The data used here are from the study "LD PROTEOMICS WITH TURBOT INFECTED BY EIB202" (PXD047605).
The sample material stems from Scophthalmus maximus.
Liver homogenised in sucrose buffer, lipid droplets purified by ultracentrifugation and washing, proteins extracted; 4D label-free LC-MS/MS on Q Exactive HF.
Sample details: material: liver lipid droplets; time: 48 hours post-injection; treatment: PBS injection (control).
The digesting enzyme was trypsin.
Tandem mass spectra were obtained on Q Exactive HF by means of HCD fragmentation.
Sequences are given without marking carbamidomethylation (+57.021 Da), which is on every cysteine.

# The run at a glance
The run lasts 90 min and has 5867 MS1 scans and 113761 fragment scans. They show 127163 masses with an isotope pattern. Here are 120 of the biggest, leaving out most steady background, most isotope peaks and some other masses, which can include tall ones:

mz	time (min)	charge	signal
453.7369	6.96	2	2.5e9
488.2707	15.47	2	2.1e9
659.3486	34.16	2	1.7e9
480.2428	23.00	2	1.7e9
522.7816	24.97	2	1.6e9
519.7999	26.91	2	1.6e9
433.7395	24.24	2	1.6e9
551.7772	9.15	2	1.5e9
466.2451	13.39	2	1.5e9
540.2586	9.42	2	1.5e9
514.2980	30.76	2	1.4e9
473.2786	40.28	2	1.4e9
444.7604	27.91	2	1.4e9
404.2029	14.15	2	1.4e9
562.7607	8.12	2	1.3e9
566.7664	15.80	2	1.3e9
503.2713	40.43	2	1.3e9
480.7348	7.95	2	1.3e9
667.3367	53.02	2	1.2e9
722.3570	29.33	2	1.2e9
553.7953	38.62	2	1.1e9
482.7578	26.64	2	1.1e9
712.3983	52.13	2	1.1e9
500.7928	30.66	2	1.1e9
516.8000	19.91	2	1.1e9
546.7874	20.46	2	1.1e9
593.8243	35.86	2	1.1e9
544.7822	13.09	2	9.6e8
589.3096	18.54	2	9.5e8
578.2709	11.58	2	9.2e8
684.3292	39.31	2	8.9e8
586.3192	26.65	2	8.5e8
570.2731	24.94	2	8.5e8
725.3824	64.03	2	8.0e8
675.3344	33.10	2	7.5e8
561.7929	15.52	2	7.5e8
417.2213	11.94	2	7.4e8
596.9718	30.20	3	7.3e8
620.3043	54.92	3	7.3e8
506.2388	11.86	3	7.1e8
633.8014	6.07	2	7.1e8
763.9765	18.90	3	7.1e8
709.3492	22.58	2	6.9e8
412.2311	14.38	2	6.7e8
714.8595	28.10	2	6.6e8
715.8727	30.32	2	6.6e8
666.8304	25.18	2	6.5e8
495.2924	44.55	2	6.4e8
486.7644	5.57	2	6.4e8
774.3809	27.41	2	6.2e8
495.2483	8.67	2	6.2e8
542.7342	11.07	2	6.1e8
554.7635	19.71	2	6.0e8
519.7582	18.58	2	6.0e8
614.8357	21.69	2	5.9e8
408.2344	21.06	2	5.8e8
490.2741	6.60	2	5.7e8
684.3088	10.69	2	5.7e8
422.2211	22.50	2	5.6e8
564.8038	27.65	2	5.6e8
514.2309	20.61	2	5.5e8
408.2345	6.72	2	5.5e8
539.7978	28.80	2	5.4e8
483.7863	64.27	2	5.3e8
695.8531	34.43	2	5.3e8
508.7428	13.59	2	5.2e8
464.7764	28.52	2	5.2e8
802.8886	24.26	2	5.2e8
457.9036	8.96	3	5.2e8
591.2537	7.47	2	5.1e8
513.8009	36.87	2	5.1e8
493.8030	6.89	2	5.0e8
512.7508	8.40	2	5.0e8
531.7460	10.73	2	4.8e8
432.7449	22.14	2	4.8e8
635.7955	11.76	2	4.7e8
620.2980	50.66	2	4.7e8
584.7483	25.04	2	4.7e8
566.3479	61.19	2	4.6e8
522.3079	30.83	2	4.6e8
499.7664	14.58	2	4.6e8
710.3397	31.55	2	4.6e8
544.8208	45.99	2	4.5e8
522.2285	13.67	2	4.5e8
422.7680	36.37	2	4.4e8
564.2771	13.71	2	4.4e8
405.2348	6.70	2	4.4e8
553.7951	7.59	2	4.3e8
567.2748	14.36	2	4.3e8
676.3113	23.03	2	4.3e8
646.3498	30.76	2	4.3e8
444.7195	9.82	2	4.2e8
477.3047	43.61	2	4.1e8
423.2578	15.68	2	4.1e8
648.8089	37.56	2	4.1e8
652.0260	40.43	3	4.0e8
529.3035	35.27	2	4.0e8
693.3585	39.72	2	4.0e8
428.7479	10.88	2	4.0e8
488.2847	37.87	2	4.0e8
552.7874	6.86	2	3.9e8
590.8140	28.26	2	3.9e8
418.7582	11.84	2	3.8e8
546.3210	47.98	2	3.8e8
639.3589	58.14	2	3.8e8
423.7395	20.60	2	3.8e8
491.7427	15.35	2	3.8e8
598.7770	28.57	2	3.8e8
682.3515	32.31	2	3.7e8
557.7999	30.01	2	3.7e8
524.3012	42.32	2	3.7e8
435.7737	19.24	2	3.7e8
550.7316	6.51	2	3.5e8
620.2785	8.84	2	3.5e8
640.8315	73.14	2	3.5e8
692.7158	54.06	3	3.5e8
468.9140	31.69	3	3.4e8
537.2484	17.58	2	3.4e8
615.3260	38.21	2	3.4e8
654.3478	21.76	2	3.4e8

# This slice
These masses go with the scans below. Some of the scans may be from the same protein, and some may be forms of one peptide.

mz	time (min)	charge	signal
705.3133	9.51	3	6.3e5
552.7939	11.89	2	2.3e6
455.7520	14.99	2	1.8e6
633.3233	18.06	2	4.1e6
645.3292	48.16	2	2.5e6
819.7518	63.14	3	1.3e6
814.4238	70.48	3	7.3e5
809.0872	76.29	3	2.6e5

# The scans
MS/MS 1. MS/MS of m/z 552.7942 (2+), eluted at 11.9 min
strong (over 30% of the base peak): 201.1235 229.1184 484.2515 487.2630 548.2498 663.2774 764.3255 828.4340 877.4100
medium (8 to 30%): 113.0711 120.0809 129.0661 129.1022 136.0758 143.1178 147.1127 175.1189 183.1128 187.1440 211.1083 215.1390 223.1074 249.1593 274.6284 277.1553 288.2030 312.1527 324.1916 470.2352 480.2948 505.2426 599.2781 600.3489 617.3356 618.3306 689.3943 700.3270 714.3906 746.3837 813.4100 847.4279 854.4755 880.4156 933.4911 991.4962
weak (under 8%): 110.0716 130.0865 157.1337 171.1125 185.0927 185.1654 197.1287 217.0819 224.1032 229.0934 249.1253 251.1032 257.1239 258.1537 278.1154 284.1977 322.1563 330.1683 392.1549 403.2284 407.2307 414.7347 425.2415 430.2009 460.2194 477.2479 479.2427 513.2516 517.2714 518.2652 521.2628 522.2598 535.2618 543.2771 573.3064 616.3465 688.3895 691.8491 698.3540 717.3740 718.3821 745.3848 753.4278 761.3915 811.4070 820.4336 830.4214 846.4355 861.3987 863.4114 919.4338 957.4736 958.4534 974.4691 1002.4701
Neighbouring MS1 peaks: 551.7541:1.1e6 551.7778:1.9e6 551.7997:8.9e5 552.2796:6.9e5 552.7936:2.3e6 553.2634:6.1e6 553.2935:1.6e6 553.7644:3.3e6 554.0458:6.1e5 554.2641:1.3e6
Sequence: IYNNIPAGSR - 99%
Source protein: ATP-dependent clpX-like chaperone, mitochondrial (SMAX5B_009780, A0A2U9BWS6)
Fragment ions:
  136.08 imm Y
  175.12 y(1)
  249.16 a(2)
  277.16 b(2)
  392.15 internal YNN
  470.24 y(5)-NH3
  477.25 a(4)
  487.26 y(5)
  505.24 b(4)
  600.35 y(6)
  618.33 b(5)
  698.35 b(6)-NH3
  714.39 y(7)
  811.41 y(8)-NH3
  828.43 y(8)
  974.47 y(9)-NH3
  991.50 y(9)
Likely interfering peptide: GAQTEVNDLR/2 at m/z 551.78, with b(2) 129.07, b(3) 257.12, y(2) 288.20, y(3) 403.23, y(4) 517.27, y(5) 616.35, b(7) 700.33, y(6) 745.38, y(7) 846.44

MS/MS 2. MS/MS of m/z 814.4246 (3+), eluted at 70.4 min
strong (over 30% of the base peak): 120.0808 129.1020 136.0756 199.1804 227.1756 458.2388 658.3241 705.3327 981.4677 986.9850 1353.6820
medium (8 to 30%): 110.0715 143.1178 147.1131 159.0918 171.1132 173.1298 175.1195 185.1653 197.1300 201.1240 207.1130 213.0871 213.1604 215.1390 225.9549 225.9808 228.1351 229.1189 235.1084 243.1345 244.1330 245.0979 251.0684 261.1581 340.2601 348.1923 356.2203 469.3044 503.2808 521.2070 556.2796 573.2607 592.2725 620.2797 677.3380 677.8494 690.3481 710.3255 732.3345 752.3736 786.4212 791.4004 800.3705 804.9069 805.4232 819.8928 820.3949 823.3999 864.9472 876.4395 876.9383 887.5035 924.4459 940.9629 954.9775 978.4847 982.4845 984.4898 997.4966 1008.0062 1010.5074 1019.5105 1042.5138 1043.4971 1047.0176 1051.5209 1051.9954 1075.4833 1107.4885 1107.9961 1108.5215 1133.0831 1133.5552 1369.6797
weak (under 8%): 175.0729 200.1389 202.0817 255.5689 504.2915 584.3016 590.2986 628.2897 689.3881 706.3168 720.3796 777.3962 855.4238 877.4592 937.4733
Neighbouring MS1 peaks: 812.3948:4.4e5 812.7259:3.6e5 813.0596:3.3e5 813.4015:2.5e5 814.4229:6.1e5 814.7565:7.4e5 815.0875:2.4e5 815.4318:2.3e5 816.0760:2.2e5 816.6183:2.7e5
Sequence: YALVLELGSDGELVGTLHDPEGR picked at isotope +1 - 90%
Source protein: Putative adipocyte plasma membrane-associated protein-like (SMAX5B_010586, A0A2U9B3B1)
Fragment ions:
  110.07 imm H
  136.08 imm Y
  175.12 y(1)
  207.11 a(2)
  235.11 b(2)
  348.19 b(3)
  356.22 internal LEL
  458.24 y(4)
  573.26 y(5)
  689.39 b(6)
  690.35 y(13)++
  710.33 y(6)
  819.89 y(16)++
  820.39 y(16)++ isotope
  823.40 y(7)
  876.44 y(17)++
  876.94 y(17)++ isotope
  924.45 y(8)
  940.96 y(18)++
  981.47 y(9)
  997.50 y(19)++
  1047.02 y(20)++
  1133.56 b(22)++

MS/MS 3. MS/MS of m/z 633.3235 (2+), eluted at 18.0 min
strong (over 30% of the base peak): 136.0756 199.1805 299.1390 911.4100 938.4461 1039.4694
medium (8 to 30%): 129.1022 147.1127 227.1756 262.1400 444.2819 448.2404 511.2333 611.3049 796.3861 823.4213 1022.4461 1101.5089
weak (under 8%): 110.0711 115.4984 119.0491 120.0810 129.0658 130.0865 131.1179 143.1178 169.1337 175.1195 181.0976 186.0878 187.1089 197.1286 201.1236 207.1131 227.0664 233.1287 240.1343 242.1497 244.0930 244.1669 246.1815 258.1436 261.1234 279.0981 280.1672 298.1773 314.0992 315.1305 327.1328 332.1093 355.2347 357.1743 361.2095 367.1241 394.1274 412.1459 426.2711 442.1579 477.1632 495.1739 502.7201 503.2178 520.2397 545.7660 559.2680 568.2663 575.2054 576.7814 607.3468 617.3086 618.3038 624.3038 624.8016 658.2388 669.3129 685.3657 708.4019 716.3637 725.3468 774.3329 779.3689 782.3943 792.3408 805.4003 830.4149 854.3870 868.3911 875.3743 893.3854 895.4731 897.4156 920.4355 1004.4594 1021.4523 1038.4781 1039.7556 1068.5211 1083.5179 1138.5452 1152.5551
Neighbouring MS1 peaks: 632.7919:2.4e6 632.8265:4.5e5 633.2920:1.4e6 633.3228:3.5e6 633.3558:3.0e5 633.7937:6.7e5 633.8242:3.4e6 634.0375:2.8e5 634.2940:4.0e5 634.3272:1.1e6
Sequence: LLQDANYSVDK - 99%
Source protein: ATP-dependent clpX-like chaperone, mitochondrial (SMAX5B_009780, A0A2U9BWS6)
Fragment ions:
  129.10 y(1)-H2O
  130.09 y(1)-NH3
  136.08 imm Y
  147.11 y(1)
  186.09 internal AN
  187.11 internal SV
  199.18 a(2)
  227.18 b(2)
  242.15 internal LQ
  244.09 internal QD
  262.14 y(2)
  315.13 internal QDA
  355.23 b(3)
  357.17 internal LQD
  361.21 y(3)
  448.24 y(4)
  511.23 y(9)-H2O++
  520.24 y(9)++
  568.27 y(10)-NH3++
  576.78 y(10)++
  611.30 y(5)
  725.35 y(6)
  796.39 y(7)
  911.41 y(8)
  1021.45 y(9)-H2O
  1022.45 y(9)-NH3
  1039.47 y(9)
  1152.56 y(10)
Likely interfering peptide: YYDDTYPTVK/2 at m/z 632.79, with y(2) 246.18, b(2) 327.13, b(3) 442.16, y(4) 444.28, y(5) 607.35, b(5) 658.24, y(7) 823.42, y(8) 938.45, y(9) 1101.51

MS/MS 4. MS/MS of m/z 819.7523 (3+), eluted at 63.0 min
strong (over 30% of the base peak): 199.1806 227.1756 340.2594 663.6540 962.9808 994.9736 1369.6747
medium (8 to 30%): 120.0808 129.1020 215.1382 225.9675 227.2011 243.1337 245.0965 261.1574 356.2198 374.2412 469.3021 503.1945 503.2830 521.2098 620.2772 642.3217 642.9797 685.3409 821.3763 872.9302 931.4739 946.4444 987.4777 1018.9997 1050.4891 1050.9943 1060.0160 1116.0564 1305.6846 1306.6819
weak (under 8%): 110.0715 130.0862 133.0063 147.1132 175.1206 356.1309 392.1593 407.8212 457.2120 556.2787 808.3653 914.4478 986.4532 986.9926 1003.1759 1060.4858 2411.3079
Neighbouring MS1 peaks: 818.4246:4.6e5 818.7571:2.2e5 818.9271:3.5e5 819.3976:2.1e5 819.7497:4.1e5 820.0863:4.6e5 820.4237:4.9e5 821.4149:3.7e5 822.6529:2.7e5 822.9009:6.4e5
Sequence: LLLEPM[Oxidation]FEVPHSDIM[Oxidation]AVELNK - 99%
Source protein: ATP-dependent clpX-like chaperone, mitochondrial (SMAX5B_009780, A0A2U9BWS6)
Fragment ions:
  110.07 imm H
  120.08 imm F
  129.10 y(1)-H2O
  130.09 y(1)-NH3
  147.11 y(1)
  199.18 a(2)
  215.14 internal LE-CO
  227.18 b(2)
  243.13 internal LE
  245.10 internal PM[Oxidation]
  261.16 y(2)
  340.26 b(3)
  356.22 internal LLE
  374.24 y(3)
  469.30 b(4)
  503.28 y(4)
  521.21 internal EPM[Oxidation]F
  620.28 internal PM[Oxidation]FEV
  685.34 y(12)++
  872.93 y(15)++
  914.45 y(16)-CH4SO++
  946.44 y(16)++
  962.98 y(17)-CH4SO++
  986.45 y(17)-NH3++
  994.97 y(17)++
  1050.49 y(18)-H2O++
  1050.99 y(18)-NH3++
  1116.06 y(19)++
  1305.68 y(12)-CH4SO
  1306.68 y(12)-CH4SO isotope
  1369.67 y(12)

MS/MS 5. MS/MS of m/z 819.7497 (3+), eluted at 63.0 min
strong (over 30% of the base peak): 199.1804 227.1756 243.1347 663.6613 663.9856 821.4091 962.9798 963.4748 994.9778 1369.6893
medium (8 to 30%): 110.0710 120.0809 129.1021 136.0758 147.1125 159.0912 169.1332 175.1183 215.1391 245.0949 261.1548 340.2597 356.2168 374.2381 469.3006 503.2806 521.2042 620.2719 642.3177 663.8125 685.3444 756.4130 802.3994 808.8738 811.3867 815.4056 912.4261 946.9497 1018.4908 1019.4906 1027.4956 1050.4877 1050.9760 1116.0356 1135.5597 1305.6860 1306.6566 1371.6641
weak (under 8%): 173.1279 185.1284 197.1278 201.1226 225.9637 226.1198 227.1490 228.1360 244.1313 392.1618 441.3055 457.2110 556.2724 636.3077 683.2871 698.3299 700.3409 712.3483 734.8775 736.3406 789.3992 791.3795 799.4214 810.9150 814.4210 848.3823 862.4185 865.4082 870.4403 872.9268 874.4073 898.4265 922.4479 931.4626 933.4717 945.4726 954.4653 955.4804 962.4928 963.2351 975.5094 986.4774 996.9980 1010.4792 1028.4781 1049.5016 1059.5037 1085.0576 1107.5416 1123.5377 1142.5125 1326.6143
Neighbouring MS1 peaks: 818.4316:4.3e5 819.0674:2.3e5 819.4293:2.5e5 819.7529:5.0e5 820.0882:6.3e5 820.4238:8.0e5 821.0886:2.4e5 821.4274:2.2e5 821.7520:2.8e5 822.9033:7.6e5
The same precursor as scan 4 and at about the same time. Recurring here: scan 4's y(2), y(3), y(4), y(12), y(12)++, y(15)++, y(17)++ and y(19)++.
Sequence: LLLEPM[Oxidation]FEVPHSDIM[Oxidation]AVELNK - 99%
Source protein: ATP-dependent clpX-like chaperone, mitochondrial (SMAX5B_009780, A0A2U9BWS6)
Fragment ions:
  110.07 imm H
  120.08 imm F
  129.10 y(1)-H2O
  147.11 y(1)
  199.18 a(2)
  227.18 b(2)
  243.13 y(4)-H2O++
  244.13 y(2)-NH3
  261.15 y(2)
  340.26 b(3)
  356.22 internal LLE
  374.24 y(3)
  392.16 internal PM[Oxidation]F
  441.31 a(4)
  469.30 b(4)
  503.28 y(4)
  521.20 internal EPM[Oxidation]F
  620.27 internal PM[Oxidation]FEV
  685.34 y(12)++
  734.88 y(13)++
  802.40 y(7)-H2O
  872.93 y(15)++
  962.98 y(17)-CH4SO++
  963.47 y(17)-CH4SO++ isotope
  986.48 y(17)-NH3++
  994.98 y(17)++
  1027.50 y(18)-CH4SO++
  1050.49 y(18)-H2O++
  1050.98 y(18)-NH3++
  1059.50 y(18)++
  1107.54 y(19)-NH3++
  1116.04 y(19)++
  1135.56 y(10)
  1369.69 y(12)

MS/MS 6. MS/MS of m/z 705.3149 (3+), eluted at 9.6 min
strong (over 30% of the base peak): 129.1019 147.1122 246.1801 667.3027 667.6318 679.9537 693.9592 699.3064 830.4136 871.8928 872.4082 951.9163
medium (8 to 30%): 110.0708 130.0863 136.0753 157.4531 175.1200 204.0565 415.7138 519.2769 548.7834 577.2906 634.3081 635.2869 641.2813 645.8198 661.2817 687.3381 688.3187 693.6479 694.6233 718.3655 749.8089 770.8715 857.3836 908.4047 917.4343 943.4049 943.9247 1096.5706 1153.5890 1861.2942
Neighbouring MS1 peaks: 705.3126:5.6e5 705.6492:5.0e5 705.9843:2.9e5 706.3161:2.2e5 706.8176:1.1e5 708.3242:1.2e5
Sequence: NPCSDSYHGPSAHSEIEVK - 90%
Source protein: Peptidase M14 domain-containing protein (LOC118315605, A0A8D2ZF26)
Fragment ions:
  110.07 imm H
  129.10 y(1)-H2O
  130.09 y(1)-NH3
  136.08 imm Y
  147.11 y(1)
  246.18 y(2)
  548.78 y(10)++
  577.29 y(11)++
  645.82 y(12)++
  699.31 p-H2O+++
  718.37 y(13)-H2O++
  770.87 y(14)++
  871.89 y(16)++
  943.40 y(17)-NH3++
  951.92 y(17)++
  1096.57 y(10)
  1153.59 y(11)

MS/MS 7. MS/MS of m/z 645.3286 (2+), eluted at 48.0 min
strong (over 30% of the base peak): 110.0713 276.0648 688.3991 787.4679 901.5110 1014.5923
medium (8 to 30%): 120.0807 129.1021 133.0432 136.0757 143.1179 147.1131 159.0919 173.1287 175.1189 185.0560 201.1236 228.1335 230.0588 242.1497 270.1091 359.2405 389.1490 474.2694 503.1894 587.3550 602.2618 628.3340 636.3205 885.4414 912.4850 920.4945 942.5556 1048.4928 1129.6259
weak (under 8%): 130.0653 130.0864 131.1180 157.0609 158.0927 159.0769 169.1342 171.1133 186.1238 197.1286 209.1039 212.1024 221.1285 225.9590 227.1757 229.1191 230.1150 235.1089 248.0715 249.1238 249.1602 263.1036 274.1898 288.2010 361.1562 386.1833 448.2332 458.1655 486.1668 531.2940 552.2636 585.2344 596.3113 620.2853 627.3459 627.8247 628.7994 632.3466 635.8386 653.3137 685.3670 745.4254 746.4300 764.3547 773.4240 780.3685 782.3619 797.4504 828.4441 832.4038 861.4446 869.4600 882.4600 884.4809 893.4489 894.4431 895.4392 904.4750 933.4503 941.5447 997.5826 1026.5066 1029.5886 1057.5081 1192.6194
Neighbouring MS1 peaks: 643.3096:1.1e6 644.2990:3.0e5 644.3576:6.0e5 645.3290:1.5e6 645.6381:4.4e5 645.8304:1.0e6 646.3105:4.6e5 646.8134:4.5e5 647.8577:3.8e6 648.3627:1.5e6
Sequence: CDLNVTLDALR - 99%
Source protein: ATP-dependent clpX-like chaperone, mitochondrial (SMAX5B_009780, A0A2U9BWS6)
Fragment ions:
  133.04 a(1)
  158.09 y(1)-NH3
  173.13 internal VT-CO
  175.12 y(1)
  201.12 internal VT
  228.13 internal LN
  229.12 internal DL
  248.07 a(2)
  276.06 b(2)
  288.20 y(2)
  359.24 y(3)
  361.16 a(3)
  389.15 b(3)
  474.27 y(4)
  486.17 b(4)-NH3
  503.19 b(4)
  585.23 b(5)-NH3
  587.36 y(5)
  602.26 b(5)
  636.32 p-H2O++
  688.40 y(6)
  787.47 y(7)
  884.48 y(8)-NH3
  901.51 y(8)
  1014.59 y(9)
  1129.63 y(10)

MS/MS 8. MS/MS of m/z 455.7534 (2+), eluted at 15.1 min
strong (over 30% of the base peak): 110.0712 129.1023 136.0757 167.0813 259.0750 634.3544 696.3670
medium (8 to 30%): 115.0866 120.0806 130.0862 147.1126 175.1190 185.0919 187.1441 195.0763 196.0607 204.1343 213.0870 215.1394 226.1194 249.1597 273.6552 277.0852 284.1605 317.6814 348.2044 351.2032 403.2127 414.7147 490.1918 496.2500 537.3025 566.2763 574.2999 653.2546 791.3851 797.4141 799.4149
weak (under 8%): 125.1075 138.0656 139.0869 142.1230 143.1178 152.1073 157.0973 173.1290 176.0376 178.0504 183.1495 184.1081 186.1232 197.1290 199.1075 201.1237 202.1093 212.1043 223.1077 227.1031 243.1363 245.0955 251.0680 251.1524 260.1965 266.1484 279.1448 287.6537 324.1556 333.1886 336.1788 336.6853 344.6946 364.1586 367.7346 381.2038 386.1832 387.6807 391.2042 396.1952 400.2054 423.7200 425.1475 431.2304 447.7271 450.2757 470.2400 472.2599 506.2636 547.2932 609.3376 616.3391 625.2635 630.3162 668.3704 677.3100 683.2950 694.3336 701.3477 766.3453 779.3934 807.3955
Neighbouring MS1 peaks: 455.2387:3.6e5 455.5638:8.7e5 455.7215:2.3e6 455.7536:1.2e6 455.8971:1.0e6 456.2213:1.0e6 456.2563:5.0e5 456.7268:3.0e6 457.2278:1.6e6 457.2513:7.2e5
Sequence: LTSLYGTR - 99%
Source protein: Peptidase M14 domain-containing protein (LOC118315605, A0A8D2ZF26)
Fragment ions:
  136.08 imm Y
  175.12 y(1)
  187.14 a(2)
  197.13 b(2)-H2O
  215.14 b(2)
  284.16 b(3)-H2O
  333.19 y(3)
  496.25 y(4)
  609.34 y(5)
  696.37 y(6)
  797.41 y(7)

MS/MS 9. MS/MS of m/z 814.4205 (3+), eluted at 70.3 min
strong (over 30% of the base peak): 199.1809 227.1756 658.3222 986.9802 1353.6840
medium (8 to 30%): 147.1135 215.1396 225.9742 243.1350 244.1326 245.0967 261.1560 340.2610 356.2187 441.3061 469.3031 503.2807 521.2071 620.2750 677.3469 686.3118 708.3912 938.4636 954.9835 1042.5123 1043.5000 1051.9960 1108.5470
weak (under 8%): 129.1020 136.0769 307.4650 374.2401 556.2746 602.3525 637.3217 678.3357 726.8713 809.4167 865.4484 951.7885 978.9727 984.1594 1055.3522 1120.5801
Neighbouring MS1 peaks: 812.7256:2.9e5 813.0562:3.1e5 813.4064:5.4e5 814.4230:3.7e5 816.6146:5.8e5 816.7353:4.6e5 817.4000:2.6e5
Against scan 5, this peptide measures about 15.99 Da lighter. The peaks in common include that scan's b(2), b(3), b(4), y(1), y(2), y(3) and y(4). Moved by the same mass, divided by the ion's charge: that scan's y(12) to 1353.68, y(12)++ to 677.35, y(17)++ to 986.98.
Sequence: LLLEPM[Oxidation]FEVPHSDIMAVELNK - 99%
Source protein: ATP-dependent clpX-like chaperone, mitochondrial (SMAX5B_009780, A0A2U9BWS6)
Fragment ions:
  129.10 y(1)-H2O
  147.11 y(1)
  199.18 a(2)
  215.14 internal LE-CO
  227.18 b(2)
  243.14 internal LE
  244.13 y(2)-NH3
  245.10 internal PM[Oxidation]
  261.16 y(2)
  340.26 b(3)
  356.22 internal LLE
  374.24 y(3)
  441.31 a(4)
  469.30 b(4)
  503.28 y(4)
  521.21 internal EPM[Oxidation]F
  602.35 y(5)
  620.28 internal PM[Oxidation]FEV
  677.35 y(12)++
  954.98 y(17)-CH4SO++
  986.98 y(17)++
  1353.68 y(12)

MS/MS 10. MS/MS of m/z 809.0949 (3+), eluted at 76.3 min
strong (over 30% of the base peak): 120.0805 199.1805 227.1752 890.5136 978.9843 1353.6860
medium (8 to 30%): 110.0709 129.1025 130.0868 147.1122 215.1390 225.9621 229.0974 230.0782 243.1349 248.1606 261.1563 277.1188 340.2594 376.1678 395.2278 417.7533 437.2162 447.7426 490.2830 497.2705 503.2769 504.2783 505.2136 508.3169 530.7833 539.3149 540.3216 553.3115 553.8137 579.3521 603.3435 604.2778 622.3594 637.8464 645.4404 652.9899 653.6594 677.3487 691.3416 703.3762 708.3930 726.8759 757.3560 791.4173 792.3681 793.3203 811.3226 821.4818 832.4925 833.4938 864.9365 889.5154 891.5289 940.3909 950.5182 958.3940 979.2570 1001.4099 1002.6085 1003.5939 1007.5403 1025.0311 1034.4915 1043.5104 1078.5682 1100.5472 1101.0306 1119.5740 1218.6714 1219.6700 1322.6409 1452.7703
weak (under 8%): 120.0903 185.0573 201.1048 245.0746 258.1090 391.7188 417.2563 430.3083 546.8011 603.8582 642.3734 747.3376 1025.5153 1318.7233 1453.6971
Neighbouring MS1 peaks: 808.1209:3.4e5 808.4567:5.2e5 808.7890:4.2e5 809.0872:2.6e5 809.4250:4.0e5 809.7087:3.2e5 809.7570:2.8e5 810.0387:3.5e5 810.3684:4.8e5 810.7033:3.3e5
Against scan 9, the neutral mass is about 15.98 Da lighter. Recurring here: scan 9's b(2), b(3), y(1), y(2), y(4), y(12) and y(12)++. Moved by the same mass, divided by the ion's charge: that scan's y(17)++ to 978.98.
Sequence: LLLEPMFEVPHSDIMAVELNK - 90%
Source protein: ATP-dependent clpX-like chaperone, mitochondrial (SMAX5B_009780, A0A2U9BWS6)
Fragment ions:
  110.07 imm H
  120.08 imm F
  129.10 y(1)-H2O
  130.09 y(1)-NH3
  147.11 y(1)
  199.18 a(2)
  227.18 b(2)
  243.13 y(4)-H2O++
  261.16 y(2)
  340.26 b(3)
  376.17 internal PMF
  503.28 y(4)
  505.21 internal EPMF
  604.28 internal PMFEV
  677.35 y(12)++
  726.88 y(13)++
  864.94 y(15)++
  978.98 y(17)++
  1034.49 y(18)-H2O++
  1043.51 y(18)++
  1119.57 y(10)
  1353.69 y(12)
  1452.77 y(13)
Likely interfering peptide: IPFIHVGNQVVSELGPIVQFTK/3 at m/z 808.12, with y(2) 248.16, y(3) 395.23, y(5) 622.36, y(7) 832.49, y(8) 889.52, y(11) 1218.67

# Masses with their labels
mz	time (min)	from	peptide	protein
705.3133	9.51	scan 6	NPCSDSYHGPSAHSEIEVK	Peptidase M14 domain-containing protein (A0A8D2ZF26)
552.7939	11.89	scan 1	IYNNIPAGSR	ATP-dependent clpX-like chaperone, mitochondrial (A0A2U9BWS6)
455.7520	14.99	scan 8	LTSLYGTR	Peptidase M14 domain-containing protein (A0A8D2ZF26)
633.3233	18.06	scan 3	LLQDANYSVDK	ATP-dependent clpX-like chaperone, mitochondrial (A0A2U9BWS6)
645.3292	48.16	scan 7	CDLNVTLDALR	ATP-dependent clpX-like chaperone, mitochondrial (A0A2U9BWS6)
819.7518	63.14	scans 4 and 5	LLLEPM[Oxidation]FEVPHSDIM[Oxidation]AVELNK	ATP-dependent clpX-like chaperone, mitochondrial (A0A2U9BWS6)
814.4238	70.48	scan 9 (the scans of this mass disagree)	LLLEPM[Oxidation]FEVPHSDIMAVELNK	ATP-dependent clpX-like chaperone, mitochondrial (A0A2U9BWS6)
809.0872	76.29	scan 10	LLLEPMFEVPHSDIMAVELNK	ATP-dependent clpX-like chaperone, mitochondrial (A0A2U9BWS6)

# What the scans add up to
- Scans 1, 3, 4, 5, 7, 9 and 10: 4 peptides of ATP-dependent clpX-like chaperone, mitochondrial (SMAX5B_009780, A0A2U9BWS6). These scans cover residues 232-241, 370-380, 569-579 and 602-622 of its 664 residues.
- Scans 6 and 8: 2 peptides of Peptidase M14 domain-containing protein (LOC118315605, A0A8D2ZF26). These scans cover residues 269-287 and 340-347 of its 442 residues.